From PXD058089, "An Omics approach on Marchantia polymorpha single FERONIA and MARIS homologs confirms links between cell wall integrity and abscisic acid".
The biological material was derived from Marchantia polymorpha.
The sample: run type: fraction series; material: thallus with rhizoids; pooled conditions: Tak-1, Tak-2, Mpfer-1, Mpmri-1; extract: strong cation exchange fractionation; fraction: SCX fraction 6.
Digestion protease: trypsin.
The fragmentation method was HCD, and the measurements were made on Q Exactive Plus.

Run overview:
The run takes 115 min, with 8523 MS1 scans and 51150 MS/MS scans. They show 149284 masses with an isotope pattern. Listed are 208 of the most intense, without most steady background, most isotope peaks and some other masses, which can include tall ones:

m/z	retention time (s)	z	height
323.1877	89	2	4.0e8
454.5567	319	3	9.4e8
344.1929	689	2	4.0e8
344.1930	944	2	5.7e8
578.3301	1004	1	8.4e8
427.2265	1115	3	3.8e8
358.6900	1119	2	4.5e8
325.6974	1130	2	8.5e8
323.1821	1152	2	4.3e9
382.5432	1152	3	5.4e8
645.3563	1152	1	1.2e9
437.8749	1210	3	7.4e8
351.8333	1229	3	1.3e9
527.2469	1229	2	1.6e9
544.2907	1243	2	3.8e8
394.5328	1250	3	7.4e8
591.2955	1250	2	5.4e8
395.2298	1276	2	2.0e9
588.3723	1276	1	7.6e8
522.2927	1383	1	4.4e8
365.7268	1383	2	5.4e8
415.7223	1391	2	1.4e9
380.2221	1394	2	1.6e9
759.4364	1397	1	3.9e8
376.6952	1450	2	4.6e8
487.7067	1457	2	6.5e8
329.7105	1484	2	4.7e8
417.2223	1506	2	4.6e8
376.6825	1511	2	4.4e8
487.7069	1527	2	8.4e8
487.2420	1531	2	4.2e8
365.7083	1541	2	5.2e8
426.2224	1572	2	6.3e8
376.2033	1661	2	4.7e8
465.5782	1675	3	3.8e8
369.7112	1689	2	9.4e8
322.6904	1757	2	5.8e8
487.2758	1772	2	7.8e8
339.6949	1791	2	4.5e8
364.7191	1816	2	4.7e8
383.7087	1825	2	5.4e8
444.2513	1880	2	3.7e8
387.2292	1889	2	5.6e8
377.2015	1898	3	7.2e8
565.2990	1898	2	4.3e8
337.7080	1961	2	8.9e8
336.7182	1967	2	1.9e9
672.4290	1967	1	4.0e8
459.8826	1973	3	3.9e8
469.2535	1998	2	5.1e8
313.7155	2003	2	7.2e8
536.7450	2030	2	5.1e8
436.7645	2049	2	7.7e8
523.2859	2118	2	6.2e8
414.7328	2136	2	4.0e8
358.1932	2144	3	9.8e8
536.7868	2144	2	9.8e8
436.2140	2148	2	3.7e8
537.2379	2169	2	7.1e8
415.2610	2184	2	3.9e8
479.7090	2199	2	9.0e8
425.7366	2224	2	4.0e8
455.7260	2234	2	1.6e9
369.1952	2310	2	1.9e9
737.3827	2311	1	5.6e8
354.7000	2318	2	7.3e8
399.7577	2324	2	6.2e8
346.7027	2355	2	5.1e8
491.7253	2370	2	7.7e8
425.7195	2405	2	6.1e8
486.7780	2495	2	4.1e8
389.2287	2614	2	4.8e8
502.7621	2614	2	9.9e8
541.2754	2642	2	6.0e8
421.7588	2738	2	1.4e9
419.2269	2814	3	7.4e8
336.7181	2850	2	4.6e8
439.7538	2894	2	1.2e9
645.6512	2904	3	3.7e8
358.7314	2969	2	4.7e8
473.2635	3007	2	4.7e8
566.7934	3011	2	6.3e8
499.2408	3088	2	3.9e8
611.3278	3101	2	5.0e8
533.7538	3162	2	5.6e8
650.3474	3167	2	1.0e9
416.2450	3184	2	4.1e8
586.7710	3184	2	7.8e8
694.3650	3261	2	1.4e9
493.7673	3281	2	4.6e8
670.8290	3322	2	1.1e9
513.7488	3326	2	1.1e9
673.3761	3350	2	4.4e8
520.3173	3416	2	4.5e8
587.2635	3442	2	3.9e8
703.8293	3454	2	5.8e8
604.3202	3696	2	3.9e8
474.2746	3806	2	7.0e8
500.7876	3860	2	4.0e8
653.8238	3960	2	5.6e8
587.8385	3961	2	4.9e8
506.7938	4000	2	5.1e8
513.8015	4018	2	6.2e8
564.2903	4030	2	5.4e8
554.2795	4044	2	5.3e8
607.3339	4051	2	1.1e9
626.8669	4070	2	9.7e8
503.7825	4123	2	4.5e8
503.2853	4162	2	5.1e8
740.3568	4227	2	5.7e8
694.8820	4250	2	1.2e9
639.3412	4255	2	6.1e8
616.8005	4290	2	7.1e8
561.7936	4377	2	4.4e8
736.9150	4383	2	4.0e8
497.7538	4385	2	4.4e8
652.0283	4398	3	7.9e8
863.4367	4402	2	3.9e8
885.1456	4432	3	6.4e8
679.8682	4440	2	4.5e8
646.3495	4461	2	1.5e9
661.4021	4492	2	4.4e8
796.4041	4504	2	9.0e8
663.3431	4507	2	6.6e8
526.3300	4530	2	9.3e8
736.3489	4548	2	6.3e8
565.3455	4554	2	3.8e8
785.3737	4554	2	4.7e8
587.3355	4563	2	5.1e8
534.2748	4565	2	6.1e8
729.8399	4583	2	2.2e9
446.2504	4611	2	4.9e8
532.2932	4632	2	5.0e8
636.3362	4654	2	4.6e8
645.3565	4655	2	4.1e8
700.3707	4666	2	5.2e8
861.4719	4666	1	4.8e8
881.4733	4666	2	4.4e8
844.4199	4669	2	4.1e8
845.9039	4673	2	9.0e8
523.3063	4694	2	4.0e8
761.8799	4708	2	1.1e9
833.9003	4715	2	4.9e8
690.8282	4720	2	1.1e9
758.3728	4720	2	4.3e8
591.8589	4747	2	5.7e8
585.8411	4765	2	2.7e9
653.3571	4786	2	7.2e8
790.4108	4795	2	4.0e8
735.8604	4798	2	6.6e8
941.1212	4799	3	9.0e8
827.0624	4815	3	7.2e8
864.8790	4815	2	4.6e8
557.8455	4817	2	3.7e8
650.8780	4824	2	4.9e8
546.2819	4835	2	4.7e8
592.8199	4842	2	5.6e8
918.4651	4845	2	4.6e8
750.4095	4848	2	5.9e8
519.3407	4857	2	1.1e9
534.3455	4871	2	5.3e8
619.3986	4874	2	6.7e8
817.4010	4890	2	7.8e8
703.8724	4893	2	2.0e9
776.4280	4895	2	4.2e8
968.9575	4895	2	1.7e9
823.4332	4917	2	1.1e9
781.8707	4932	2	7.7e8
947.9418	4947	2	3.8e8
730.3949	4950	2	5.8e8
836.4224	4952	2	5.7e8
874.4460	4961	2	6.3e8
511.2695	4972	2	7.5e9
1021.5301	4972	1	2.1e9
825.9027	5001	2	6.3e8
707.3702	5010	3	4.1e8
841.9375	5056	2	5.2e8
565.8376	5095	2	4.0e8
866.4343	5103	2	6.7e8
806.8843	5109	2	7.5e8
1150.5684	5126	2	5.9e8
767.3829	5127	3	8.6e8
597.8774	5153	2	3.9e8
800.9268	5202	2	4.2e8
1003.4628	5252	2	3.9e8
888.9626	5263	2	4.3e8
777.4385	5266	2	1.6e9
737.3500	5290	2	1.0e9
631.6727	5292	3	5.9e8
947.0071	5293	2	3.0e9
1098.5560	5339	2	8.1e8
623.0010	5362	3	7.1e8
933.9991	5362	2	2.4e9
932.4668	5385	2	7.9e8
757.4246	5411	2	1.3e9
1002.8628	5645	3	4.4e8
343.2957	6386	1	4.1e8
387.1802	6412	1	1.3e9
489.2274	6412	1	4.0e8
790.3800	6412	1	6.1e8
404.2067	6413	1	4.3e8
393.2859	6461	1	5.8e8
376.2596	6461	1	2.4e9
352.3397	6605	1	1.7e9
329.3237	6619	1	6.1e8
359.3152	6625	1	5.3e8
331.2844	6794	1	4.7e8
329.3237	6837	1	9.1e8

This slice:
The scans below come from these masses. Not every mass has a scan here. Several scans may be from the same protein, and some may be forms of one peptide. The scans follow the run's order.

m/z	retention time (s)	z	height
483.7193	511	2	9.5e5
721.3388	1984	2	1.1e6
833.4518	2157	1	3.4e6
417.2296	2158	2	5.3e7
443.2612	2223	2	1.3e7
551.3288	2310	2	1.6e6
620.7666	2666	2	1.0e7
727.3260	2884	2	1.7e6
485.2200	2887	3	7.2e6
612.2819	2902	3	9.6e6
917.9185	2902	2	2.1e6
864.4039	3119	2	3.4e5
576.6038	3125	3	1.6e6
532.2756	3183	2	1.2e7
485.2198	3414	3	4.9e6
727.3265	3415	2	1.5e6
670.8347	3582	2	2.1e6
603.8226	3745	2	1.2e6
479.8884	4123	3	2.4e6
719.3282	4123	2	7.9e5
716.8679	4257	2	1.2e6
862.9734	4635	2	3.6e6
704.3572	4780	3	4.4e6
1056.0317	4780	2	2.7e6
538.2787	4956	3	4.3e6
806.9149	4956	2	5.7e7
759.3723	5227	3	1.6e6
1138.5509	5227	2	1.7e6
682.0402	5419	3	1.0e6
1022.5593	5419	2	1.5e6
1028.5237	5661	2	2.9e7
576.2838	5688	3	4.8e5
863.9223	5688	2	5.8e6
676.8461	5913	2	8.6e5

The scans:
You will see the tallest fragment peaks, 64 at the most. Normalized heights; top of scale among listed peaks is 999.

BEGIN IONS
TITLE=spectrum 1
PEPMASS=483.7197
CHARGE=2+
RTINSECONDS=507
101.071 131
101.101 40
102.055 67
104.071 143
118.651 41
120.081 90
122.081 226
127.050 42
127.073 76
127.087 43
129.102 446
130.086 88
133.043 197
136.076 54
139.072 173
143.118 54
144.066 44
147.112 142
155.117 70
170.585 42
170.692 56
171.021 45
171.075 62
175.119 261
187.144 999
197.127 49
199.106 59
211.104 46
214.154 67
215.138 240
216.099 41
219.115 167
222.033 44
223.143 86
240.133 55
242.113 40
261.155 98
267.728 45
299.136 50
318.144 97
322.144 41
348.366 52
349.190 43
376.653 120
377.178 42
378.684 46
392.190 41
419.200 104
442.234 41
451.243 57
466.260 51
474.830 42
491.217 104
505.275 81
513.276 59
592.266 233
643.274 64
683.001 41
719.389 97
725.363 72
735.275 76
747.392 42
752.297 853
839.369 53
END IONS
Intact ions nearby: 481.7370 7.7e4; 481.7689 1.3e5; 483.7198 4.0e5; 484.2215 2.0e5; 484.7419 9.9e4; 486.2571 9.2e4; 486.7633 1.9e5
Labelled peaks: 175.119 y1 +R, 377.178 y3 +SD, 491.217 y4 +N, 592.266 y5 +T, 752.297 y6 +C(cam), 376.653 y6^2, 215.138 b2 +TL, 735.275 y6-NH3, 197.127 b2-H2O, 187.144 a2, 216.099 internal TN, 133.043 immonium C(cam)
Possible sequences:
- TLC(cam)TNSDR, near certain

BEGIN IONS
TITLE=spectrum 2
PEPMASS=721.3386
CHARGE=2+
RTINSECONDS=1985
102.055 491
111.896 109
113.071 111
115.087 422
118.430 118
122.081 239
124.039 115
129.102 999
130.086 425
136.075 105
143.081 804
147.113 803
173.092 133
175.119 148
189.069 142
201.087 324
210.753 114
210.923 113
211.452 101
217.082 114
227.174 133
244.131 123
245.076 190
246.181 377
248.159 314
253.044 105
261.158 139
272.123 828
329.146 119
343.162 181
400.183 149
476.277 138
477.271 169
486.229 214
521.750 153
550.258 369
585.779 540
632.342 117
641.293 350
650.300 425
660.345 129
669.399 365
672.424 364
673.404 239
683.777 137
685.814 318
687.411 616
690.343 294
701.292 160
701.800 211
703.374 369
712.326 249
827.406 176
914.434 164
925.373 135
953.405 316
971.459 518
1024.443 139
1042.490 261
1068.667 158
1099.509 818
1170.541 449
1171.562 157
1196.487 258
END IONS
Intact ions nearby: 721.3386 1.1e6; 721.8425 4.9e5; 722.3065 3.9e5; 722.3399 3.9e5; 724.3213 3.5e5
Labelled peaks: 147.113 y1 +K, 246.181 y2 +V, 690.343 y5 +WEE, 827.406 y6 +H, 914.434 y7 +S, 971.459 y8 +G, 486.229 y8^2, 1042.490 y9 +A, 521.750 y9^2, 1099.509 y10 +G, 550.258 y10^2, 1170.541 y11 +A, 585.779 y11^2, 650.300 y12^2 +E, 685.814 y13^2 +A, 143.081 b2 +AA, 272.123 b3 +E, 343.162 b4 +A, 400.183 b5 +G, 1196.487 b12, 129.102 y1-H2O, 130.086 y1-NH3, 641.293 y12-H2O^2, 115.087 a2, 244.131 a3, 712.326 precursor-H2O^2, 173.092 internal AE-CO, 201.087 internal AE, 329.146 internal AEAG, 102.055 immonium E
Possible sequences:
- AAEAGAGSHWEEVK, near certain

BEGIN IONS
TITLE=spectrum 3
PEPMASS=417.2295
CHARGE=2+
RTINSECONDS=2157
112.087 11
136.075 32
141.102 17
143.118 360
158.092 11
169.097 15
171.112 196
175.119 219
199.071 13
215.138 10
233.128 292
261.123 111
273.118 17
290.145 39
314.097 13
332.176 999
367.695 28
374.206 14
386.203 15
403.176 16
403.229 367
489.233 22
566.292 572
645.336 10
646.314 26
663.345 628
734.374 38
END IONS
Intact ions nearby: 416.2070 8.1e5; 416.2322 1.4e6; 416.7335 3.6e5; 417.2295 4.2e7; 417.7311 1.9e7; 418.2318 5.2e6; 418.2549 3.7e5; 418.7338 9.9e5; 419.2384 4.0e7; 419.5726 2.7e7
Labelled peaks: 175.119 y1 +R, 290.145 y2 +D, 403.229 y3 +L, 566.292 y4 +Y, 663.345 y5 +P, 332.176 y5^2, 367.695 y6^2 +A, 171.112 b2 +VA, 158.092 y1-NH3, 273.118 y2-NH3, 386.203 y3-NH3, 645.336 y5-H2O, 646.314 y5-NH3, 143.118 a2, 141.102 internal AP-CO, 169.097 internal AP, 233.128 internal PY-CO, 261.123 internal PY, 374.206 internal PYL, 489.233 internal PYLD, 112.087 immonium R-NH3, 136.075 immonium Y
Possible sequences:
- VAPYLDR, near certain

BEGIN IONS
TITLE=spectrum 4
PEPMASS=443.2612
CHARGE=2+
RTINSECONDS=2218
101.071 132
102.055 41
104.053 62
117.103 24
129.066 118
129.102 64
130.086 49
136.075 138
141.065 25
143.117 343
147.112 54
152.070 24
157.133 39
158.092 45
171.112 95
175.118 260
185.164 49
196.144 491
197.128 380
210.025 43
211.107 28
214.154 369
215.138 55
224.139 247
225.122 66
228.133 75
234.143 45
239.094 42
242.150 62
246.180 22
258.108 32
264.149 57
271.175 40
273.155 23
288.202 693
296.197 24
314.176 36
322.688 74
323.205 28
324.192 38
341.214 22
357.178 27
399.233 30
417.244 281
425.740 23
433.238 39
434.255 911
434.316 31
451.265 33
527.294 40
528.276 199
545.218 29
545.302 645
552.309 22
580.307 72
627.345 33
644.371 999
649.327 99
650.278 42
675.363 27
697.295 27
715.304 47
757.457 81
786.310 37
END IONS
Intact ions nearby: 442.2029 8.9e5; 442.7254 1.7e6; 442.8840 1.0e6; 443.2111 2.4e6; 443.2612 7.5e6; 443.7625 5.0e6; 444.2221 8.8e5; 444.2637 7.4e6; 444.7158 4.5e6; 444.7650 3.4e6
Labelled peaks: 175.118 y1 +R, 288.202 y2 +L, 417.244 y3 +E, 545.302 y4 +Q, 273.155 y4^2, 644.371 y5 +V, 322.688 y5^2, 757.457 y6 +L, 242.150 b2 +QL, 341.214 b3 +V, 158.092 y1-NH3, 271.175 y2-NH3, 399.233 y3-H2O, 527.294 y4-H2O, 528.276 y4-NH3, 264.149 y4-H2O^2, 627.345 y5-NH3, 314.176 y5-NH3^2, 224.139 b2-H2O, 225.122 b2-NH3, 323.205 b3-H2O, 324.192 b3-NH3, 451.265 b4-H2O, 580.307 b5-H2O, 101.071 a1, 214.154 a2, 434.255 precursor-H2O^2, 228.133 internal VQ, 258.108 internal QE, 357.178 internal VQE, 102.055 immonium E
Possible sequences:
- QLVQELR, likely
- QIVQELR, long shot
These differ only by I and L, which have the same mass.

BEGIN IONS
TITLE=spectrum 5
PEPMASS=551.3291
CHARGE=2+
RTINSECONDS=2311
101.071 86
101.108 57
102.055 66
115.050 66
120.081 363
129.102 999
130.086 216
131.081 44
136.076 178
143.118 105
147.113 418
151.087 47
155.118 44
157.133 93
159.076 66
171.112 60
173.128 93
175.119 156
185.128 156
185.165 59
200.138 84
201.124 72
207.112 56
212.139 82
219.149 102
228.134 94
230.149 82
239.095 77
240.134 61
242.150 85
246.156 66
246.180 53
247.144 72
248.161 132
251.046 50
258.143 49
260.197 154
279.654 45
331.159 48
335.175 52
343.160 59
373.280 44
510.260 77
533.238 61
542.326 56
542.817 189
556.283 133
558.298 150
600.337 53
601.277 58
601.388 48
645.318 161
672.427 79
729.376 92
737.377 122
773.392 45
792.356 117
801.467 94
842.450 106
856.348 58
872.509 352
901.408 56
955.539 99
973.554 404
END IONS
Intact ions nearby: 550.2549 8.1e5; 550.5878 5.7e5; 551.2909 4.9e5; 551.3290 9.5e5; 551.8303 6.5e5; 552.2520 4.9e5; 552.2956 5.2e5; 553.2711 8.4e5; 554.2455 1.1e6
Labelled peaks: 147.113 y1 +K, 260.197 y2 +L, 373.280 y3 +I, 601.388 y5 +VE, 672.427 y6 +A, 801.467 y7 +E, 872.509 y8 +A, 973.554 y9 +T, 230.149 b2 +KT, 600.337 b6, 729.376 b7 +E, 955.539 b9 +IL, 129.102 y1-H2O, 130.086 y1-NH3, 212.139 b2-H2O, 101.108 a1, 542.326 precursor-H2O^2, 542.817 precursor-NH3^2, 102.055 immonium E
Possible sequences:
- KTAEAVEILK, near certain

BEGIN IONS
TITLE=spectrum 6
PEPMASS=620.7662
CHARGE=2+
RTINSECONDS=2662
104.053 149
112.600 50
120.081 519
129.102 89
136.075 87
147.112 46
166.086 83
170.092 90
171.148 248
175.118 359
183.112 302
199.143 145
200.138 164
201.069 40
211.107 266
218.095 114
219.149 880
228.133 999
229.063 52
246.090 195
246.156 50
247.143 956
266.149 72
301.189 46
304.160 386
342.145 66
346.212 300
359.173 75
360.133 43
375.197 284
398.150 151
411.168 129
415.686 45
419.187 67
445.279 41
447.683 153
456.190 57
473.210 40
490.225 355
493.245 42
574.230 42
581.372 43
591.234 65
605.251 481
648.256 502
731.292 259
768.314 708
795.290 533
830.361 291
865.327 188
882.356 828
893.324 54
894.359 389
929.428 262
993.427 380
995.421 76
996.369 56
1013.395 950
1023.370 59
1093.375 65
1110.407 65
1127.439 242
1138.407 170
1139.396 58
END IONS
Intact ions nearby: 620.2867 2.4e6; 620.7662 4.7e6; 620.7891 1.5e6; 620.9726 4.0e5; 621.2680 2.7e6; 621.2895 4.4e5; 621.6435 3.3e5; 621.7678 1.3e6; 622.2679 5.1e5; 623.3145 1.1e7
Labelled peaks: 175.118 y1 +R, 304.160 y2 +E, 375.197 y3 +A, 490.225 y4 +D, 605.251 y5 +D, 768.314 y6 +Y, 882.356 y7 +N, 1013.395 y8 +M, 1127.439 y9 +N, 228.133 b2 +LN, 359.173 b3 +M, 865.327 y7-NH3, 996.369 y8-NH3, 1110.407 y9-NH3, 211.107 b2-NH3, 342.145 b3-NH3, 456.190 b4-NH3, 200.138 a2, 218.095 internal NM-CO, 246.090 internal NM, 360.133 internal NMN, 104.053 immonium M, 136.075 immonium Y
Possible sequences:
- LNMNYDDAER, near certain

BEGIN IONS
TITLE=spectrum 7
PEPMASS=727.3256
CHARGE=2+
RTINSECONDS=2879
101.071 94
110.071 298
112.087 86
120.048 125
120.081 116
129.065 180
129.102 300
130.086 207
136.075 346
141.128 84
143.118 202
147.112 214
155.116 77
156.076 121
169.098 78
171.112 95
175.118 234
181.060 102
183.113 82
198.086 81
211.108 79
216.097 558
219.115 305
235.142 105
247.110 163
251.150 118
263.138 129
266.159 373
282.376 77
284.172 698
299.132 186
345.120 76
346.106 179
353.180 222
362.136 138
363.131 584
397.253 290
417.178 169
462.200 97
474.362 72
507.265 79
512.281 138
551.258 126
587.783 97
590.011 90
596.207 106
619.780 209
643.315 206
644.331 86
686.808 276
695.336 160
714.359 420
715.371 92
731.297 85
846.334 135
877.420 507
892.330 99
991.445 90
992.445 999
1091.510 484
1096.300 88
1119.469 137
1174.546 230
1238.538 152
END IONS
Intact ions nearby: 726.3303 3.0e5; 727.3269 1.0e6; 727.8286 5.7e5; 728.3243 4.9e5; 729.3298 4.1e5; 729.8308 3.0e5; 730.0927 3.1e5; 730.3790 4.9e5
Labelled peaks: 147.112 y1 +K, 284.172 y2 +H, 397.253 y3 +I, 512.281 y4 +D, 643.315 y5 +M, 714.359 y6 +A, 877.420 y7 +Y, 992.445 y8 +D, 1091.510 y9 +V, 1238.538 y10 +M(ox), 619.780 y10^2, 216.097 b2 +TN, 363.131 b3 +M(ox), 462.200 b4 +V, 129.102 y1-H2O, 130.086 y1-NH3, 266.159 y2-H2O, 1174.546 y10-CH4SO, 587.783 y10-CH4SO^2, 198.086 b2-H2O, 299.132 b3-CH4SO, 345.120 b3-H2O, 346.106 b3-NH3, 219.115 internal M(ox)V-CO, 247.110 internal M(ox)V, 251.150 internal IH, 362.136 internal M(ox)VD, 110.071 immonium H, 136.075 immonium Y
Possible sequences:
- TNM(ox)VDYAMDIHK, near certain

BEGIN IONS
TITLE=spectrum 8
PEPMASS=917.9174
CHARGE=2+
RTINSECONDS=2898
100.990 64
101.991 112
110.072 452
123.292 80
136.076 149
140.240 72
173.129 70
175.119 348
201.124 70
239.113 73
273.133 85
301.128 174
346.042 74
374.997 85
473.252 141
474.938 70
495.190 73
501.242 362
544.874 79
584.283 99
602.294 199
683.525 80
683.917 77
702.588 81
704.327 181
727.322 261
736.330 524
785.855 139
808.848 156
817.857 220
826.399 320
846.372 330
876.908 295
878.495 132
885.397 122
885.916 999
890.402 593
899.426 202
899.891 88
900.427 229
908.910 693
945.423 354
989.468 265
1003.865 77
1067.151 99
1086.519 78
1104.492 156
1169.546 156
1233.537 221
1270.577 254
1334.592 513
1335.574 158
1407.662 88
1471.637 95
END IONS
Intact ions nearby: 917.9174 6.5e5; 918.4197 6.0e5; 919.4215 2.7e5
Labelled peaks: 175.119 y1 +R, 890.402 y7, 989.468 y8 +V, 1104.492 y9 +D, 1233.537 y10 +E, 1334.592 y11 +T, 1471.637 y12 +H, 736.330 y12^2, 817.857 y13^2 +Y, 201.124 b2 +SL, 501.242 b4 +YH, 602.294 b5 +T, 846.372 b7 +ED, 945.423 b8 +V, 826.399 y7-CH4SO, 1169.546 y10-CH4SO, 704.327 y12-CH4SO^2, 727.322 y12-H2O^2, 785.855 y13-CH4SO^2, 808.848 y13-H2O^2, 584.283 b5-H2O, 173.129 a2, 473.252 a4, 885.916 precursor-CH4SO^2, 908.910 precursor-H2O^2, 239.113 internal HT, 273.133 internal YH-CO, 301.128 internal YH, 110.072 immonium H, 136.076 immonium Y
Possible sequences:
- SLYHTEDVPQEM(ox)VDR, near certain

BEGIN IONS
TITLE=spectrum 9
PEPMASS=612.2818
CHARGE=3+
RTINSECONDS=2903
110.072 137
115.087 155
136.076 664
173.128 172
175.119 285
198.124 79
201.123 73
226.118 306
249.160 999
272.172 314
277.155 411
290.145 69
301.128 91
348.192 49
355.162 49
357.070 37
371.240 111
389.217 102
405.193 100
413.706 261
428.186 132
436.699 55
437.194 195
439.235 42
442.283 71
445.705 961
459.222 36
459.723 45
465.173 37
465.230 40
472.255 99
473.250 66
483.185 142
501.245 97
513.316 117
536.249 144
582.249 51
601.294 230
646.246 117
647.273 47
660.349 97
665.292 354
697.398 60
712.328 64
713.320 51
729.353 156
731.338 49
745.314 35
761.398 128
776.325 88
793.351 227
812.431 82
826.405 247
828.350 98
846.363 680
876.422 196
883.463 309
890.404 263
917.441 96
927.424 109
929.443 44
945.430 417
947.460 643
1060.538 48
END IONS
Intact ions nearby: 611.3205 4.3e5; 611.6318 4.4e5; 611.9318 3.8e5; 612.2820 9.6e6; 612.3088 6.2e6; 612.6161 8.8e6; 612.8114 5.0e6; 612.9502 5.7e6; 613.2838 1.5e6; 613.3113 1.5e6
The same neutral mass as scan 8, at another charge and at about the same time. Shared peaks include that scan's b2, b4, b7, b8, y1 and y7.
Labelled peaks: 175.119 y1 +R, 290.145 y2 +D, 389.217 y3 +V, 536.249 y4 +M(ox), 665.292 y5 +E, 793.351 y6 +Q, 890.404 y7 +P, 445.705 y7^2, 201.123 b2 +SL, 501.245 b4 +YH, 731.338 b6 +TE, 846.363 b7 +D, 945.430 b8 +V, 472.255 y4-CH4SO, 601.294 y5-CH4SO, 729.353 y6-CH4SO, 776.325 y6-NH3, 826.405 y7-CH4SO, 413.706 y7-CH4SO^2, 436.699 y7-H2O^2, 437.194 y7-NH3^2, 713.320 b6-H2O, 828.350 b7-H2O, 927.424 b8-H2O, 173.128 a2, 473.250 a4, 917.441 a8, 198.124 internal PQ-CO, 226.118 internal PQ, 301.128 internal YH, 355.162 internal PQE, 483.185 internal HTED, 110.072 immonium H, 136.076 immonium Y
Possible sequences:
- SLYHTEDVPQEM(ox)VDR, near certain
Likely also present: YLADTM(ox)AAVPR, charge 2, m/z 612.31; its peaks: 272.172 y2, 277.155 b2, 348.192 b3, 371.240 y3, 513.316 y5, 660.349 y6, 761.398 y7, 876.422 y8, 947.460 y9, 1060.538 y10

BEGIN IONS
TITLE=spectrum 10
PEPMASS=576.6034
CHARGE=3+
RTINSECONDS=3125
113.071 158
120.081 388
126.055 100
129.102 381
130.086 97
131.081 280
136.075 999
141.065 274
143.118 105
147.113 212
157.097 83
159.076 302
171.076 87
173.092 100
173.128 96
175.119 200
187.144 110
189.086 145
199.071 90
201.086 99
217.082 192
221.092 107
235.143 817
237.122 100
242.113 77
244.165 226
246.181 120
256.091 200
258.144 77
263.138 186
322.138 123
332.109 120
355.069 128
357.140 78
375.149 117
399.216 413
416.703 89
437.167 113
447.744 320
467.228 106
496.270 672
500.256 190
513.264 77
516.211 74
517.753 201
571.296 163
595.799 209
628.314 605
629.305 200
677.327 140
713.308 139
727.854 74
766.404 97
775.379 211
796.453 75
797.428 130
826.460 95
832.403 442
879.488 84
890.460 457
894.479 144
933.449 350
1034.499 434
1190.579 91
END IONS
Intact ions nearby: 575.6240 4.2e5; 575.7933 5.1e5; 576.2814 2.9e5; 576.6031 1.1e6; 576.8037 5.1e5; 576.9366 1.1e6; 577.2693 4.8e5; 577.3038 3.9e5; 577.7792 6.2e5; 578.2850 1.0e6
Labelled peaks: 175.119 y1 +R, 500.256 y4 +TSH, 571.296 y5 +A, 628.314 y6 +G, 775.379 y7 +F, 832.403 y8 +G, 416.703 y8^2, 933.449 y9 +T, 467.228 y9^2, 1034.499 y10 +T, 517.753 y10^2, 1190.579 y12 +GV, 595.799 y12^2, 677.327 y13^2 +Y, 727.854 y14^2 +T, 159.076 b2 +GT, 375.149 b4 +DT, 141.065 b2-H2O, 256.091 b3-H2O, 357.140 b4-H2O, 131.081 a2, 129.102 internal GV-CO, 157.097 internal GV, 171.076 internal TS-H2O, 173.092 internal AT, 189.086 internal TS, 199.071 internal TD-H2O, 217.082 internal TD, 221.092 internal YG, 258.144 internal GVT, 322.138 internal TYG, 437.167 internal DTYG, 120.081 immonium F, 136.075 immonium Y
Possible sequences:
- GTDTYGVTTGFGATSHR, near certain

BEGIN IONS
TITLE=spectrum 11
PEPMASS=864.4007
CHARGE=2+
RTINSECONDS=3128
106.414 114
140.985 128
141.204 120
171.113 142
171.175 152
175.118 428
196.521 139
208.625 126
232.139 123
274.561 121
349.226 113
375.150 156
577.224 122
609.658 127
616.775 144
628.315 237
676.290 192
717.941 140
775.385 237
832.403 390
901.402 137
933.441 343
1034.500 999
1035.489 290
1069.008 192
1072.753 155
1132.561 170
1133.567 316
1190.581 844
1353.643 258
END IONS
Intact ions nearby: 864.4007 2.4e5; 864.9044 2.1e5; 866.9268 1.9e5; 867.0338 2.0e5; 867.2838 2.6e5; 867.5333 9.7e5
The same neutral mass as scan 10, in a different charge state and at about the same time. Recurring here: that scan's b4, y1, y6, y7, y8, y9, y10 and y12.
Labelled peaks: 175.118 y1 +R, 628.315 y6, 775.385 y7 +F, 832.403 y8 +G, 933.441 y9 +T, 1034.500 y10 +T, 1133.567 y11 +V, 1190.581 y12 +G, 1353.643 y13 +Y, 375.150 b4, 577.224 b6-H2O, 676.290 b7-H2O
Possible sequences:
- GTDTYGVTTGFGATSHR, near certain

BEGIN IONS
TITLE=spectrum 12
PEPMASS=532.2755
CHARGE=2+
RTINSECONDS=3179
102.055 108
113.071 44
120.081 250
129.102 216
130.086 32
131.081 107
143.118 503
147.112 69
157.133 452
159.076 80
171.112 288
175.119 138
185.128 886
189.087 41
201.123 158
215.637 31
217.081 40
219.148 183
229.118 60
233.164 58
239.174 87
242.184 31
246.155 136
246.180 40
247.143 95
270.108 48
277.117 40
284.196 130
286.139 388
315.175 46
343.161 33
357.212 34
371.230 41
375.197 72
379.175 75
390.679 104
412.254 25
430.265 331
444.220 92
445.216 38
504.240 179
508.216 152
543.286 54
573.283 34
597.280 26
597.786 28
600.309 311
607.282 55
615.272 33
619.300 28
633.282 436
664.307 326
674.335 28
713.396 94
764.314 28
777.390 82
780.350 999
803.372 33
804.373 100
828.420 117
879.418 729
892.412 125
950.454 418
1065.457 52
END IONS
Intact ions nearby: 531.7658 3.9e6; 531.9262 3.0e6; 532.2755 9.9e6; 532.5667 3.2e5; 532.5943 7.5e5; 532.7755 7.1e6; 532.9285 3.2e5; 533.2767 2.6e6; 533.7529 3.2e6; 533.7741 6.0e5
Labelled peaks: 175.119 y1 +R, 246.155 y2 +A, 375.197 y3 +E, 504.240 y4 +E, 633.282 y5 +E, 780.350 y6 +F, 390.679 y6^2, 879.418 y7 +V, 950.454 y8 +A, 185.128 b2 +IA, 284.196 b3 +V, 615.272 y5-H2O, 157.133 a2, 143.118 internal AV-CO, 171.112 internal AV, 219.148 internal VF-CO, 247.143 internal VF, 277.117 internal FE, 102.055 immonium E, 120.081 immonium F
Possible sequences:
- IAVFEEEAR, near certain

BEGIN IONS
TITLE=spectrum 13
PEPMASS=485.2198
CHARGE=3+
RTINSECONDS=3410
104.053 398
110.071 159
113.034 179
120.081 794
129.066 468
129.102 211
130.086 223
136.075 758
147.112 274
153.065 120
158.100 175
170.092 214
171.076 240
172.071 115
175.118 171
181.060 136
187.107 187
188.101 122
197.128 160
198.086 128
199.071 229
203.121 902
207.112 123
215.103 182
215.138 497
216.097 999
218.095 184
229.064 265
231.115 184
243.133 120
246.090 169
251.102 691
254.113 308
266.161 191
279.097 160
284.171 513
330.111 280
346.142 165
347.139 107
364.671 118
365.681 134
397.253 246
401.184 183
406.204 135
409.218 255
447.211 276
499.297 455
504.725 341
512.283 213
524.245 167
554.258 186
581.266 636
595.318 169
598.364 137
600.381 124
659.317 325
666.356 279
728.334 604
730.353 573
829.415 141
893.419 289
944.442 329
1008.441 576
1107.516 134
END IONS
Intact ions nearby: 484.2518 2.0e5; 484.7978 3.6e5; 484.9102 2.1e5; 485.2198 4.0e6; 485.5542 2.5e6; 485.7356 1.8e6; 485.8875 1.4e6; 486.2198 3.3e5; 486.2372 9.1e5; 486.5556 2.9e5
Same neutral mass as scan 7, at another charge, but 9 min later. A modification may sit on another residue here, which would move the fragments between the two sites. Recurring here: that scan's b2, y1, y2, y3 and y4.
Labelled peaks: 147.112 y1 +K, 284.171 y2 +H, 397.253 y3 +I, 512.283 y4 +D, 659.317 y5 +M(ox), 730.353 y6 +A, 365.681 y6^2, 893.419 y7 +Y, 447.211 y7^2, 1008.441 y8 +D, 504.725 y8^2, 1107.516 y9 +V, 554.258 y9^2, 216.097 b2 +TN, 347.139 b3 +M, 129.102 y1-H2O, 130.086 y1-NH3, 266.161 y2-H2O, 595.318 y5-CH4SO, 666.356 y6-CH4SO, 829.415 y7-CH4SO, 944.442 y8-CH4SO, 198.086 b2-H2O, 199.071 b2-NH3, 330.111 b3-NH3, 188.101 a2, 187.107 internal VD-CO, 203.121 internal MV-CO, 215.103 internal VD, 218.095 internal NM-CO, 231.115 internal MV, 246.090 internal NM, 251.102 internal DY-CO, 279.097 internal DY, 346.142 internal MVD, 104.053 immonium M, 110.071 immonium H, 136.075 immonium Y
Possible sequences:
- TNMVDYAM(ox)DIHK, near certain
Likely also present: ELFGDAYR, charge 2, m/z 485.73; its peaks: 175.118 y1, 243.133 b2, 409.218 y3, 524.245 y4, 581.266 y5, 728.334 y6

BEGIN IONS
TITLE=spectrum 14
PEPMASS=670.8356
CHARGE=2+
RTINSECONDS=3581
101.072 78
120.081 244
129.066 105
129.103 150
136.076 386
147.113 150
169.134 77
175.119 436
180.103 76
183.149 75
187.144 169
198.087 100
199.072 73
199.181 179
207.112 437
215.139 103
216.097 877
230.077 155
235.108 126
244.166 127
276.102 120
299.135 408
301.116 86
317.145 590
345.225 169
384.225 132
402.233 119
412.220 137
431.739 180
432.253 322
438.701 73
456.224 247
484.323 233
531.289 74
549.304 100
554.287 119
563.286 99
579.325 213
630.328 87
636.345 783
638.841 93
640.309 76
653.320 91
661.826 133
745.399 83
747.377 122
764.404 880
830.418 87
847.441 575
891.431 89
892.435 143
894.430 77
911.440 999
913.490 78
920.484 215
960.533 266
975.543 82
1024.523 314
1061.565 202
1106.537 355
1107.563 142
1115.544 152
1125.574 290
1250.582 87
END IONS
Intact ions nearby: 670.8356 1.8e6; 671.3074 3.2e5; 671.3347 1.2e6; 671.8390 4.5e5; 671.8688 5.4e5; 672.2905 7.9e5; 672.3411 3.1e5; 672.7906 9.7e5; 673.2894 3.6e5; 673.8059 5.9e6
Labelled peaks: 175.119 y1 +R, 345.225 y3 +GI, 432.253 y4 +S, 579.325 y5 +F, 636.345 y6 +G, 764.404 y7 +Q, 911.440 y8 +M(ox), 456.224 y8^2, 1024.523 y9 +L, 1125.574 y10 +T, 563.286 y10^2, 216.097 b2 +TN, 317.145 b3 +T, 747.377 y7-NH3, 847.441 y8-CH4SO, 1107.563 y10-H2O, 531.289 y10-CH4SO^2, 554.287 y10-H2O^2, 198.087 b2-H2O, 199.072 b2-NH3, 299.135 b3-H2O, 412.220 b4-H2O, 661.826 precursor-H2O^2, 187.144 internal TL-CO, 207.112 internal FS-CO, 215.139 internal TL, 235.108 internal FS, 276.102 internal M(ox)Q, 101.072 immonium Q, 120.081 immonium F
Possible sequences:
- TNTLM(ox)QGFSGIR, near certain

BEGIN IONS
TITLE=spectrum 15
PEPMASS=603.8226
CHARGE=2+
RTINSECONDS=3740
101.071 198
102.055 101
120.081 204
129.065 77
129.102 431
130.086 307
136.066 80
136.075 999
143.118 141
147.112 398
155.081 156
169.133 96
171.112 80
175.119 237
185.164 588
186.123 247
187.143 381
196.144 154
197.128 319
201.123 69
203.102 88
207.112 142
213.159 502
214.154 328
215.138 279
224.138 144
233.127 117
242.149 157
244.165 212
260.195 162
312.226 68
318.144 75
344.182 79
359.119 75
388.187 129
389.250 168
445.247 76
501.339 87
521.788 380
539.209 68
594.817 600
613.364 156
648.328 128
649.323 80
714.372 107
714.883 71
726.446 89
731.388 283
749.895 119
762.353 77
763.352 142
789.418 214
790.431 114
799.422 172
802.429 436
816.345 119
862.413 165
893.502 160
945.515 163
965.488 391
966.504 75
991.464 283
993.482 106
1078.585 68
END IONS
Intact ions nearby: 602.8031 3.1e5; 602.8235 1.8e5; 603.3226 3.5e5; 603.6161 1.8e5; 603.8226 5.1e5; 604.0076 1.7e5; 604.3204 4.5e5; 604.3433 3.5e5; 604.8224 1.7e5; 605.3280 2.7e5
Labelled peaks: 147.112 y1 +K, 260.195 y2 +L, 501.339 y4 +QI, 731.388 y6 +DD, 802.429 y7 +A, 965.488 y8 +Y, 1078.585 y9 +L, 242.149 b2 +QL, 129.102 y1-H2O, 130.086 y1-NH3, 714.372 y6-NH3, 224.138 b2-H2O, 388.187 b3-NH3, 816.345 b7-H2O, 101.071 a1, 214.154 a2, 594.817 precursor-H2O^2, 359.119 internal DDQ, 136.075 immonium Y
Possible sequences:
- QLYADDQILK, near certain

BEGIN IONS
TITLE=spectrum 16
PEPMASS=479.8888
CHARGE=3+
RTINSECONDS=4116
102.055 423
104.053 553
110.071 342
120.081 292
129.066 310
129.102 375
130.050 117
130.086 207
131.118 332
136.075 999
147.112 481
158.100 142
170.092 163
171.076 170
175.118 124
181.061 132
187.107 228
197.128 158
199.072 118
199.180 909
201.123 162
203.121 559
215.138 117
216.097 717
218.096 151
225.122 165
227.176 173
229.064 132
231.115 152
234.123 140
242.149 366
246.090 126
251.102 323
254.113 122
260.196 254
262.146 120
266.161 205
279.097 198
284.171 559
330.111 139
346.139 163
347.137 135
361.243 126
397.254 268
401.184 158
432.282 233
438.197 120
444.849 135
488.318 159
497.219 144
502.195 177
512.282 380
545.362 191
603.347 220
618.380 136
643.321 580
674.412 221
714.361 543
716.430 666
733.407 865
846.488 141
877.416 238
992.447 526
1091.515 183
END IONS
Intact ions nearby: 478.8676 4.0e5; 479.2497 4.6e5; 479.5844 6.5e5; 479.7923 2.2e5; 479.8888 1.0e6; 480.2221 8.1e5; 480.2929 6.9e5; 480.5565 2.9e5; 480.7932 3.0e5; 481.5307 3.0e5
Compared with scan 7, the neutral mass is about 15.99 Da lighter. Recurring here: scan 7's y2, y3, y4, y5, y6, y7, y8 and y9. Shifted by that mass: scan 7's b3 to 347.137.
Labelled peaks: 147.112 y1 +K, 284.171 y2 +H, 397.254 y3 +I, 512.282 y4 +D, 643.321 y5 +M, 714.361 y6 +A, 877.416 y7 +Y, 992.447 y8 +D, 1091.515 y9 +V, 216.097 b2 +TN, 347.137 b3 +M, 129.102 y1-H2O, 130.086 y1-NH3, 266.161 y2-H2O, 199.072 b2-NH3, 330.111 b3-NH3, 346.139 internal MVD, 497.219 internal MDIH, 104.053 immonium M, 110.071 immonium H, 136.075 immonium Y
Possible sequences:
- TNMVDYAMDIHK, near certain

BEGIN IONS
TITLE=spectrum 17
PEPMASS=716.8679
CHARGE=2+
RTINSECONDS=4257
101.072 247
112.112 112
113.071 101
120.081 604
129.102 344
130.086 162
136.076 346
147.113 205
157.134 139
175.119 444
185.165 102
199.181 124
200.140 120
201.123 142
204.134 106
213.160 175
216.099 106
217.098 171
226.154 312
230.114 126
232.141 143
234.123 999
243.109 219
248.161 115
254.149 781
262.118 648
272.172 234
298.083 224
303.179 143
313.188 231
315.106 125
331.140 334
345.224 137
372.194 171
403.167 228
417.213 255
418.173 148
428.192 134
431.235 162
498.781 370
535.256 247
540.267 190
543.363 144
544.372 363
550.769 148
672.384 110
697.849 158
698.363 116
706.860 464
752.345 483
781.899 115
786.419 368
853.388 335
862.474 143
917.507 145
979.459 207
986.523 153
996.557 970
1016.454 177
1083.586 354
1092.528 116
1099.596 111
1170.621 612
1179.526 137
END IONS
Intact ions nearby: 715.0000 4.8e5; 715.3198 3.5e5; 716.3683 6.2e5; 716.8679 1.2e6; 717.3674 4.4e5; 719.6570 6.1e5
Labelled peaks: 175.119 y1 +R, 303.179 y2 +Q, 431.235 y3 +Q, 672.384 y5 +QL, 786.419 y6 +N, 996.557 y8 +PL, 498.781 y8^2, 1083.586 y9 +S, 1170.621 y10 +S, 262.118 b2 +NF, 331.140 b3-H2O, 418.173 b4-H2O, 234.123 a2, 101.072 immonium Q, 120.081 immonium F
Possible sequences:
- NFSSPLNQLQQR picked at isotope +1, very likely

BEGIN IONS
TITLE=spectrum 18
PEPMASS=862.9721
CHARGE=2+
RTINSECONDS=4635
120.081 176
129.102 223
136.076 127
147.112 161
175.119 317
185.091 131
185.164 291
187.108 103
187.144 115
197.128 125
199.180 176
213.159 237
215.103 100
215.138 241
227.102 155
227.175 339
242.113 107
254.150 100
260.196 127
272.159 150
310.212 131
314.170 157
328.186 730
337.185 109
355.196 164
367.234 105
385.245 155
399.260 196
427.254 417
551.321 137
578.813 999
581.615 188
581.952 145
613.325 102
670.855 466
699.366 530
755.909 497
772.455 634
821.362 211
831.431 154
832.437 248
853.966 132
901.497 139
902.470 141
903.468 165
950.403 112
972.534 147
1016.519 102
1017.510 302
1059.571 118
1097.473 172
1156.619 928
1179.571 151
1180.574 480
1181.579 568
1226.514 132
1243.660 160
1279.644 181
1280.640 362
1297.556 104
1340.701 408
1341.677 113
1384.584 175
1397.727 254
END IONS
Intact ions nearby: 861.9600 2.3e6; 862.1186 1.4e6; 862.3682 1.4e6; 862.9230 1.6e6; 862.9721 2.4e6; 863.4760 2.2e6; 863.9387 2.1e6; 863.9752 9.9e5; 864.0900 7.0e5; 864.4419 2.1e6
Labelled peaks: 147.112 y1 +K, 260.196 y2 +L, 772.455 y7, 901.497 y8 +E, 972.534 y9 +A, 1059.571 y10 +S, 1156.619 y11 +P, 578.813 y11^2, 1243.660 y12 +S, 1340.701 y13 +P, 670.855 y13^2, 1397.727 y14 +G, 699.366 y14^2, 755.909 y15^2 +L, 215.138 b2 +LT, 385.245 b4 +LG, 129.102 y1-H2O, 613.325 y12-H2O^2, 197.128 b2-H2O, 310.212 b3-H2O, 367.234 b4-H2O, 551.321 b6-H2O, 187.144 a2, 853.966 precursor-H2O^2, 185.091 internal PS, 227.102 internal EP, 242.113 internal GPS, 254.150 internal TLG-H2O, 272.159 internal TLG, 355.196 internal LGPS
Possible sequences:
- LTLGPSPSAEPSNLTLK, near certain

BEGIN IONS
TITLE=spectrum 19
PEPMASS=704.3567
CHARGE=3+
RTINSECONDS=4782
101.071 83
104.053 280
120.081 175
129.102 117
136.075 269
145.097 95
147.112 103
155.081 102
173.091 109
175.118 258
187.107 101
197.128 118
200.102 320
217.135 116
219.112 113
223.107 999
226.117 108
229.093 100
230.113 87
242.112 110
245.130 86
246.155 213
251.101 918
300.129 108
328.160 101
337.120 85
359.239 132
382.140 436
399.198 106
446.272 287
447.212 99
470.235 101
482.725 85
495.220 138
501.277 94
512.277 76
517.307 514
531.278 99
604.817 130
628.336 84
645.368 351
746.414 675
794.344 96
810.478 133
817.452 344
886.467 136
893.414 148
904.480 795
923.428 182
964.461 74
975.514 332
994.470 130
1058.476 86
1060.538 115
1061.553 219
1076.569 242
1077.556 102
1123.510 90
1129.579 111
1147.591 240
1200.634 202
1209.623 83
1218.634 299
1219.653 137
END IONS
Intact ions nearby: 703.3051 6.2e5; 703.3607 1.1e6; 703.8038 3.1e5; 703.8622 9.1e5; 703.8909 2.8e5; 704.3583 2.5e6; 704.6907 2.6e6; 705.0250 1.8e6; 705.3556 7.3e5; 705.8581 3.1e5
Labelled peaks: 175.118 y1 +R, 246.155 y2 +A, 359.239 y3 +I, 446.272 y4 +S, 517.307 y5 +A, 645.368 y6 +Q, 746.414 y7 +T, 817.452 y8 +A, 904.480 y9 +S, 975.514 y10 +A, 1076.569 y11 +T, 1147.591 y12 +A, 1218.634 y13 +A, 251.101 b2 +SY, 382.140 b3 +M, 495.220 b4 +L, 794.344 b7 +ANN, 893.414 b8 +V, 964.461 b9 +A, 628.336 y6-NH3, 886.467 y9-H2O, 1129.579 y12-H2O, 1200.634 y13-H2O, 223.107 a2, 145.097 internal AT-CO, 155.081 internal AT-H2O, 173.091 internal AT, 200.102 internal QA, 217.135 internal ML-CO, 229.093 internal NN, 230.113 internal TQ, 245.130 internal ML, 300.129 internal ANN, 328.160 internal NNV, 399.198 internal ANNV, 101.071 immonium Q, 104.053 immonium M, 136.075 immonium Y
Possible sequences:
- SYMLANNVAATASATQASIAR, near certain

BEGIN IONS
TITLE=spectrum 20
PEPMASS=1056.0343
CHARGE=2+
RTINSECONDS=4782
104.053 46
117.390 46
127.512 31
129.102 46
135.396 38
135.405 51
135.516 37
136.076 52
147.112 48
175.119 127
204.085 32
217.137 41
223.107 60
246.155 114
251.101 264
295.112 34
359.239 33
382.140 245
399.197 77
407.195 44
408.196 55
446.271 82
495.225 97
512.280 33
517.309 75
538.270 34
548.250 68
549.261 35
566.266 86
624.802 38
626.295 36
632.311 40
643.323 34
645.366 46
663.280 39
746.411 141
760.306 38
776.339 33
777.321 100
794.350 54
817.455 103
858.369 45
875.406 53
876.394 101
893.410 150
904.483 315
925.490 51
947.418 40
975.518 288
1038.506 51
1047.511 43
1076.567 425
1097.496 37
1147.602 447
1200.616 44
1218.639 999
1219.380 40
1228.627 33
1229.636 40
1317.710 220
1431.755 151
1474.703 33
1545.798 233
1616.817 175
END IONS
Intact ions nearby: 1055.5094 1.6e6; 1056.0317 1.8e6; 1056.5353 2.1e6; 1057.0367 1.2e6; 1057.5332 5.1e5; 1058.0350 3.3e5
The same neutral mass as scan 19, in a different charge state and at about the same time. Shared peaks include scan 19's y6, y7, y8, y9, y10, y11, y12 and y13.
Labelled peaks: 175.119 y1 +R, 246.155 y2 +A, 359.239 y3 +I, 446.271 y4 +S, 517.309 y5 +A, 645.366 y6 +Q, 746.411 y7 +T, 817.455 y8 +A, 904.483 y9 +S, 975.518 y10 +A, 1076.567 y11 +T, 1147.602 y12 +A, 1218.639 y13 +A, 1317.710 y14 +V, 1431.755 y15 +N, 1545.798 y16 +N, 1616.817 y17 +A, 251.101 b2 +SY, 382.140 b3 +M, 495.225 b4 +L, 566.266 b5 +A, 794.350 b7 +NN, 893.410 b8 +V, 1200.616 y13-H2O, 548.250 b5-H2O, 663.280 b6-NH3, 776.339 b7-H2O, 777.321 b7-NH3, 875.406 b8-H2O, 876.394 b8-NH3, 947.418 b9-NH3, 223.107 a2, 538.270 a5, 1047.511 precursor-NH3^2, 295.112 internal YM, 399.197 internal ANNV, 408.196 internal YML, 104.053 immonium M, 136.076 immonium Y
Possible sequences:
- SYMLANNVAATASATQASIAR, near certain

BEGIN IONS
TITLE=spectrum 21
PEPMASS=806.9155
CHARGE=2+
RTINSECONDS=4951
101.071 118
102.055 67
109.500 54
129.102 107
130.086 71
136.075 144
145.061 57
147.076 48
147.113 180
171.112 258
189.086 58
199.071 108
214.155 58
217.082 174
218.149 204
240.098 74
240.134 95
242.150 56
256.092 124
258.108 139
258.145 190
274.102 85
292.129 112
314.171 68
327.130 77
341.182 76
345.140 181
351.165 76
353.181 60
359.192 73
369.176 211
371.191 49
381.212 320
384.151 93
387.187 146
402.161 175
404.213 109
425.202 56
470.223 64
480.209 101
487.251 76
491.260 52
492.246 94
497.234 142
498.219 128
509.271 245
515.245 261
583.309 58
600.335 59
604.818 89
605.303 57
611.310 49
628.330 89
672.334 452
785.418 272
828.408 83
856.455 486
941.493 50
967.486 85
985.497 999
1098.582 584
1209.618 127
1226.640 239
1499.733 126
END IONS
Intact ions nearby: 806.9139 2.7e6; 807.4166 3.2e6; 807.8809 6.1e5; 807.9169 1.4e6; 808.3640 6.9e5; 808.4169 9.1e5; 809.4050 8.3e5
Labelled peaks: 147.113 y1 +K, 218.149 y2 +A, 381.212 y3 +Y, 509.271 y4 +Q, 672.334 y5 +Y, 785.418 y6 +L, 856.455 y7 +A, 985.497 y8 +E, 1098.582 y9 +I, 1226.640 y10 +Q, 1499.733 y13 +GSE, 171.112 b2 +IG, 258.145 b3 +S, 387.187 b4 +E, 515.245 b5 +Q, 628.330 b6 +I, 828.408 b8 +EA, 941.493 b9 +L, 129.102 y1-H2O, 130.086 y1-NH3, 491.260 y4-H2O, 492.246 y4-NH3, 967.486 y8-H2O, 1209.618 y10-NH3, 604.818 y10-H2O^2, 240.134 b3-H2O, 369.176 b4-H2O, 497.234 b5-H2O, 498.219 b5-NH3, 359.192 a4, 487.251 a5, 600.335 a6, 145.061 internal GS, 189.086 internal SE-CO, 199.071 internal SE-H2O, 214.155 internal QI-CO, 217.082 internal SE, 240.098 internal EQ-H2O, 242.150 internal QI, 256.092 internal GSE-H2O, 258.108 internal EQ, 274.102 internal GSE, 292.129 internal YQ, 314.171 internal IEA, 327.130 internal SEQ-H2O, 345.140 internal SEQ, 353.181 internal EQI-H2O, 371.191 internal EQI, 402.161 internal GSEQ, 101.071 immonium Q, 102.055 immonium E, 136.075 immonium Y
Possible sequences:
- IGSEQIEALYQYAK, near certain

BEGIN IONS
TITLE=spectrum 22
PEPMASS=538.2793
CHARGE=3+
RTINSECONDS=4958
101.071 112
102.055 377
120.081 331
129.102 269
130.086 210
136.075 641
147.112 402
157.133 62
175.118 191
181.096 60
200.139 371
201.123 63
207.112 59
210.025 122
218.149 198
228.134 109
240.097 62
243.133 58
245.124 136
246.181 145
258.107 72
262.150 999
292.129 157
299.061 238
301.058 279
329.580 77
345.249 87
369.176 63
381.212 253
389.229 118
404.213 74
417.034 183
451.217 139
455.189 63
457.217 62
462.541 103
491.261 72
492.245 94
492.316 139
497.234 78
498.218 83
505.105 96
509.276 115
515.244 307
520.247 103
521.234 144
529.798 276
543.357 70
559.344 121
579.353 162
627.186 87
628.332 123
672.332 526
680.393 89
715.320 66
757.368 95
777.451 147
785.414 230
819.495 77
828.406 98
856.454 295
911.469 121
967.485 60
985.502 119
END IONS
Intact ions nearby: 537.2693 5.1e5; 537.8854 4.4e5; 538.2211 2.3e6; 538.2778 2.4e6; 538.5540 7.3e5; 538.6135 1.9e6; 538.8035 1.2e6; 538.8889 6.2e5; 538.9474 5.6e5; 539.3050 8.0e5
The same neutral mass as scan 21, in a different charge state and at about the same time. Shared peaks include scan 21's y1, y2, y3, y4, y5, y6, y7 and y8.
Labelled peaks: 147.112 y1 +K, 218.149 y2 +A, 381.212 y3 +Y, 509.276 y4 +Q, 672.332 y5 +Y, 785.414 y6 +L, 856.454 y7 +A, 985.502 y8 +E, 515.244 b5, 628.332 b6 +I, 757.368 b7 +E, 828.406 b8 +A, 129.102 y1-H2O, 130.086 y1-NH3, 200.139 y2-H2O, 201.123 y2-NH3, 491.261 y4-H2O, 492.245 y4-NH3, 967.485 y8-H2O, 369.176 b4-H2O, 497.234 b5-H2O, 498.218 b5-NH3, 455.189 internal YQY, 101.071 immonium Q, 102.055 immonium E, 136.075 immonium Y
Possible sequences:
- IGSEQIEALYQYAK, near certain

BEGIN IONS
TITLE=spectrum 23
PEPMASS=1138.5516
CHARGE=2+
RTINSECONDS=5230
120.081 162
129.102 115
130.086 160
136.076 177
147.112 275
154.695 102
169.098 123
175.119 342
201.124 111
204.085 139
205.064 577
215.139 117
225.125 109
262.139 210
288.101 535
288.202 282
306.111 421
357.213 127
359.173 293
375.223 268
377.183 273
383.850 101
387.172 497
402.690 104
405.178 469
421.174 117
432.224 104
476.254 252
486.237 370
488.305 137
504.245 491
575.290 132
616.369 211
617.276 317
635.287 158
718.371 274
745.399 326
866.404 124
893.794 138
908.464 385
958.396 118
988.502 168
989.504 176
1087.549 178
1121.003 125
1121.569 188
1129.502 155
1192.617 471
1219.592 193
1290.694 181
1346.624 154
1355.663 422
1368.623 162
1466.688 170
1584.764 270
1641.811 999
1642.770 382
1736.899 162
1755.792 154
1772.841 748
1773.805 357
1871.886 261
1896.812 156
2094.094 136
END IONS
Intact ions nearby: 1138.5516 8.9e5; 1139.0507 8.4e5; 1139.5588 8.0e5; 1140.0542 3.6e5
Labelled peaks: 147.112 y1 +K, 262.139 y2 +D, 375.223 y3 +I, 488.305 y4 +I, 616.369 y5 +Q, 745.399 y6 +E, 908.464 y7 +Y, 1121.569 y9 +NV, 1192.617 y10 +A, 1355.663 y11 +Y, 1584.764 y13 +TQ, 1641.811 y14 +G, 1772.841 y15 +M, 1871.886 y16 +V, 205.064 b2 +M(ox)G, 306.111 b3 +T, 405.178 b4 +V, 504.245 b5 +V, 635.287 b6 +M, 1368.623 b13, 129.102 y1-H2O, 130.086 y1-NH3, 357.213 y3-H2O, 1466.688 y12-NH3, 288.101 b3-H2O, 387.172 b4-H2O, 486.237 b5-H2O, 617.276 b6-H2O, 377.183 a4, 476.254 a5, 201.124 internal TV, 136.076 immonium Y
Possible sequences:
- M(ox)GTVVMGTQYANVYEQIIDK, near certain

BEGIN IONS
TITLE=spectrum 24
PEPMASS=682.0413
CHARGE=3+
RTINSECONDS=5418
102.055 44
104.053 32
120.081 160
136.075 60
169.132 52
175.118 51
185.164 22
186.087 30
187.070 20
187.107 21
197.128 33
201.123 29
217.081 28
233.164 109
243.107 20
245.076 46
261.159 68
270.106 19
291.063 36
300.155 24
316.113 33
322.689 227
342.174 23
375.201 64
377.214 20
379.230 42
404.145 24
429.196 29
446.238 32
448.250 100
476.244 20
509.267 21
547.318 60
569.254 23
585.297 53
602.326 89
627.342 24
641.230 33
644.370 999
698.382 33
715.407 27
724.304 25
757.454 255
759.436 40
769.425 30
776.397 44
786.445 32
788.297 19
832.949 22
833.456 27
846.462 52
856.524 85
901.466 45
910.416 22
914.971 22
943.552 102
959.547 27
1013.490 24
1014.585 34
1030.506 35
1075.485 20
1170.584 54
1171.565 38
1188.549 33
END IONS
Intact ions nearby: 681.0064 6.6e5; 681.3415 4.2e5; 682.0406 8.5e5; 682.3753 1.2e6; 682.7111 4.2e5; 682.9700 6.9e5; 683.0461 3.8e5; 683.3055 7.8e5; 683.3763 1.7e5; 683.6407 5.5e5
Labelled peaks: 175.118 y1 +R, 377.214 y3 +TT, 448.250 y4 +A, 547.318 y5 +V, 644.370 y6 +P, 322.689 y6^2, 757.454 y7 +L, 379.230 y7^2, 856.524 y8 +V, 943.552 y9 +S, 1014.585 y10 +A, 261.159 b2 +FL, 375.201 b3 +N, 446.238 b4 +A, 602.326 b6 +GV, 715.407 b7 +L, 786.445 b8 +A, 901.466 b9 +D, 1030.506 b10 +E, 627.342 y6-NH3, 585.297 b6-NH3, 698.382 b7-NH3, 769.425 b8-NH3, 1013.490 b10-NH3, 1170.584 b12-H2O, 1171.565 b12-NH3, 233.164 a2, 169.132 internal PV-CO, 186.087 internal NA, 187.070 internal AD, 187.107 internal SV, 197.128 internal PV, 217.081 internal DE-CO, 243.107 internal NAG, 245.076 internal DE, 300.155 internal LAD, 316.113 internal ADE, 342.174 internal NAGV, 429.196 internal LADE, 102.055 immonium E, 120.081 immonium F
Possible sequences:
- FLNAGVLADEASVLPVATTR, near certain

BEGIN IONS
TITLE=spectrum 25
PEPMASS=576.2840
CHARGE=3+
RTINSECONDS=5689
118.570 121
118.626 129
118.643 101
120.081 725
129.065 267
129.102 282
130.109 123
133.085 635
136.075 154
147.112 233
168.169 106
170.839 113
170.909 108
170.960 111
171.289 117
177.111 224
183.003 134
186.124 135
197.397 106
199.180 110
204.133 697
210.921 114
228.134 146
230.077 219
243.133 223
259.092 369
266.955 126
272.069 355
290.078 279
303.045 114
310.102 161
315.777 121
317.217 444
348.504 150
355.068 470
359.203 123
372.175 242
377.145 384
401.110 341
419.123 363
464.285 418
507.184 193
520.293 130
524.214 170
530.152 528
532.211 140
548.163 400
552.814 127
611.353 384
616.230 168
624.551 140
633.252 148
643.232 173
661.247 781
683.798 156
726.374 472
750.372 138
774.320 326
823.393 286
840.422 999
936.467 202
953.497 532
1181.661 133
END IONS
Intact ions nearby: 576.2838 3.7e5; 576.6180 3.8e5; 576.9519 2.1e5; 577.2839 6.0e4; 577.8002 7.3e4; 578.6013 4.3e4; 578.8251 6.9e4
Labelled peaks: 147.112 y1 +K, 204.133 y2 +G, 317.217 y3 +L, 464.285 y4 +F, 611.353 y5 +F, 726.374 y6 +D, 840.422 y7 +N, 953.497 y8 +L, 290.078 b2 +EC(cam), 419.123 b3 +E, 548.163 b4 +E, 661.247 b5 +L, 774.320 b6 +I, 129.102 y1-H2O, 186.124 y2-H2O, 823.393 y7-NH3, 936.467 y8-NH3, 272.069 b2-H2O, 401.110 b3-H2O, 530.152 b4-H2O, 643.232 b5-H2O, 633.252 a5, 228.134 internal LN, 230.077 internal ND, 243.133 internal EL, 259.092 internal EE, 372.175 internal EEL, 377.145 internal NDF, 524.214 internal NDFF, 120.081 immonium F
Possible sequences:
- EC(cam)EELILNDFFLGK, near certain

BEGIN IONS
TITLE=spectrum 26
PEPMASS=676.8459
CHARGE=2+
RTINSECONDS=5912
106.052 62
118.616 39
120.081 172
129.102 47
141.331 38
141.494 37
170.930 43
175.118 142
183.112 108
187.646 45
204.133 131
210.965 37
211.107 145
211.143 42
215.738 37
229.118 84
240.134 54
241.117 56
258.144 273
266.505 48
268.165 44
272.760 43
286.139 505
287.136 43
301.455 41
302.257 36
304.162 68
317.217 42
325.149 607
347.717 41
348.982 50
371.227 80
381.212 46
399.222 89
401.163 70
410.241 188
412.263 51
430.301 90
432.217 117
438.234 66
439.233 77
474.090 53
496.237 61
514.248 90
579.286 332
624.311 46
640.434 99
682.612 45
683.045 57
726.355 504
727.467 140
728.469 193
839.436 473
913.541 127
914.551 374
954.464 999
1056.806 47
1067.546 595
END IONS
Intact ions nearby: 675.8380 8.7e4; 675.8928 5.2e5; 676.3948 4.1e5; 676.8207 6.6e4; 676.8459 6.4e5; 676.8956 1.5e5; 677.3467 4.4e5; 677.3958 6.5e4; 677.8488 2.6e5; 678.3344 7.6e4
Labelled peaks: 175.118 y1 +R, 304.162 y2 +E, 432.217 y3 +Q, 579.286 y4 +F, 726.355 y5 +F, 839.436 y6 +L, 954.464 y7 +D, 1067.546 y8 +I, 286.139 b3 +N(deam)GI, 399.222 b4 +I, 514.248 b5 +D, 287.136 y2-NH3, 381.212 b4-H2O, 496.237 b5-H2O, 258.144 a3, 371.227 a4, 229.118 internal ID, 120.081 immonium F
Possible sequences:
- N(deam)GIIDLFFQER, near certain

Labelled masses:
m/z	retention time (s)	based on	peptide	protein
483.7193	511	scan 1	TLC(cam)TNSDR	Eukaryotic translation initiation factor 3 subunit E (A0A176VI58)
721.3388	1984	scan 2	AAEAGAGSHWEEVK	Phenylalanine ammonia-lyase (A0AAF6B8B3)
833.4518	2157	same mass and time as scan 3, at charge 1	VAPYLDR	Eukaryotic translation initiation factor 3 subunit E (A0A176VI58)
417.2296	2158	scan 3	VAPYLDR	Eukaryotic translation initiation factor 3 subunit E (A0A176VI58)
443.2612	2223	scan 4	QLVQELR (I or L uncertain)	Eukaryotic translation initiation factor 3 subunit E (A0A176VI58)
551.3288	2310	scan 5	KTAEAVEILK	Phenylalanine ammonia-lyase (A0AAF6B8B3)
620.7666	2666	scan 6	LNMNYDDAER	Eukaryotic translation initiation factor 3 subunit E (A0A176VI58)
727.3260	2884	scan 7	TNM(ox)VDYAMDIHK	Eukaryotic translation initiation factor 3 subunit E (A0A176VI58)
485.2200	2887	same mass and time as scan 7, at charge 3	TNM(ox)VDYAMDIHK	Eukaryotic translation initiation factor 3 subunit E (A0A176VI58)
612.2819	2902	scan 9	SLYHTEDVPQEM(ox)VDR	Eukaryotic translation initiation factor 3 subunit E (A0A176VI58)
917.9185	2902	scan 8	SLYHTEDVPQEM(ox)VDR	Eukaryotic translation initiation factor 3 subunit E (A0A176VI58)
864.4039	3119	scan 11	GTDTYGVTTGFGATSHR	Phenylalanine ammonia-lyase (A0AAF6B8B3)
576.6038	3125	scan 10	GTDTYGVTTGFGATSHR	Phenylalanine ammonia-lyase (A0AAF6B8B3)
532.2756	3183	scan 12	IAVFEEEAR	Phenylalanine ammonia-lyase (A0AAF6B8B3)
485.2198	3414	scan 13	TNMVDYAM(ox)DIHK	Eukaryotic translation initiation factor 3 subunit E (A0A176VI58)
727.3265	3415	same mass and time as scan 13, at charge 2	TNMVDYAM(ox)DIHK	Eukaryotic translation initiation factor 3 subunit E (A0A176VI58)
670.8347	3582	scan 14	TNTLM(ox)QGFSGIR	Phenylalanine ammonia-lyase (A0AAF6B8B3)
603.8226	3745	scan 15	QLYADDQILK	Eukaryotic translation initiation factor 3 subunit E (A0A176VI58)
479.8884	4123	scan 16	TNMVDYAMDIHK	Eukaryotic translation initiation factor 3 subunit E (A0A176VI58)
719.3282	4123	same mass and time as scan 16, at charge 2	TNMVDYAMDIHK	Eukaryotic translation initiation factor 3 subunit E (A0A176VI58)
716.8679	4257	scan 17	NFSSPLNQLQQR picked at isotope +1	Eukaryotic translation initiation factor 3 subunit E (A0A176VI58)
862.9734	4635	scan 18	LTLGPSPSAEPSNLTLK	Uncharacterized protein (A0AAF6BCM5)
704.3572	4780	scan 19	SYMLANNVAATASATQASIAR	Eukaryotic translation initiation factor 3 subunit E (A0A176VI58)
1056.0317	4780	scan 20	SYMLANNVAATASATQASIAR	Eukaryotic translation initiation factor 3 subunit E (A0A176VI58)
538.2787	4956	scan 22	IGSEQIEALYQYAK	Eukaryotic translation initiation factor 3 subunit E (A0A176VI58)
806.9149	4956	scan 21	IGSEQIEALYQYAK	Eukaryotic translation initiation factor 3 subunit E (A0A176VI58)
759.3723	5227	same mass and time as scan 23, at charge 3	M(ox)GTVVMGTQYANVYEQIIDK	Eukaryotic translation initiation factor 3 subunit E (A0A176VI58)
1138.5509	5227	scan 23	M(ox)GTVVMGTQYANVYEQIIDK	Eukaryotic translation initiation factor 3 subunit E (A0A176VI58)
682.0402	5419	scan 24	FLNAGVLADEASVLPVATTR	Phenylalanine ammonia-lyase (A0AAF6B8B3)
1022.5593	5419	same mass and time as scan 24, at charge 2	FLNAGVLADEASVLPVATTR	Phenylalanine ammonia-lyase (A0AAF6B8B3)
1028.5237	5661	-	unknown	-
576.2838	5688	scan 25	EC(cam)EELILNDFFLGK	Eukaryotic translation initiation factor 3 subunit E (A0A176VI58)
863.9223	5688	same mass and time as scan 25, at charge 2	EC(cam)EELILNDFFLGK	Eukaryotic translation initiation factor 3 subunit E (A0A176VI58)
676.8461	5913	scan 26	N(deam)GIIDLFFQER	Eukaryotic translation initiation factor 3 subunit E (A0A176VI58)

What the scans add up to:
- Scans 1, 3, 4, 6, 7, 8, 9, 13, 15, 16, 17, 19, 20, 21, 22, 23, 25 and 26: 13 peptides of Eukaryotic translation initiation factor 3 subunit E (AXG93_3960s1480, A0A176VI58). These scans cover residues 10-16, 30-39, 48-74, 100-106, 122-135, 155-162, 198-209, 228-238, 308-321, 365-374, 393-412 and 420-440 of its 440 residues.
- Scans 2, 5, 10, 11, 12, 14 and 24: 6 peptides of Phenylalanine ammonia-lyase (Mp_4g10060, A0AAF6B8B3). These scans cover residues 49-62, 122-138, 153-172, 179-190, 514-523 and 631-639 of its 731 residues.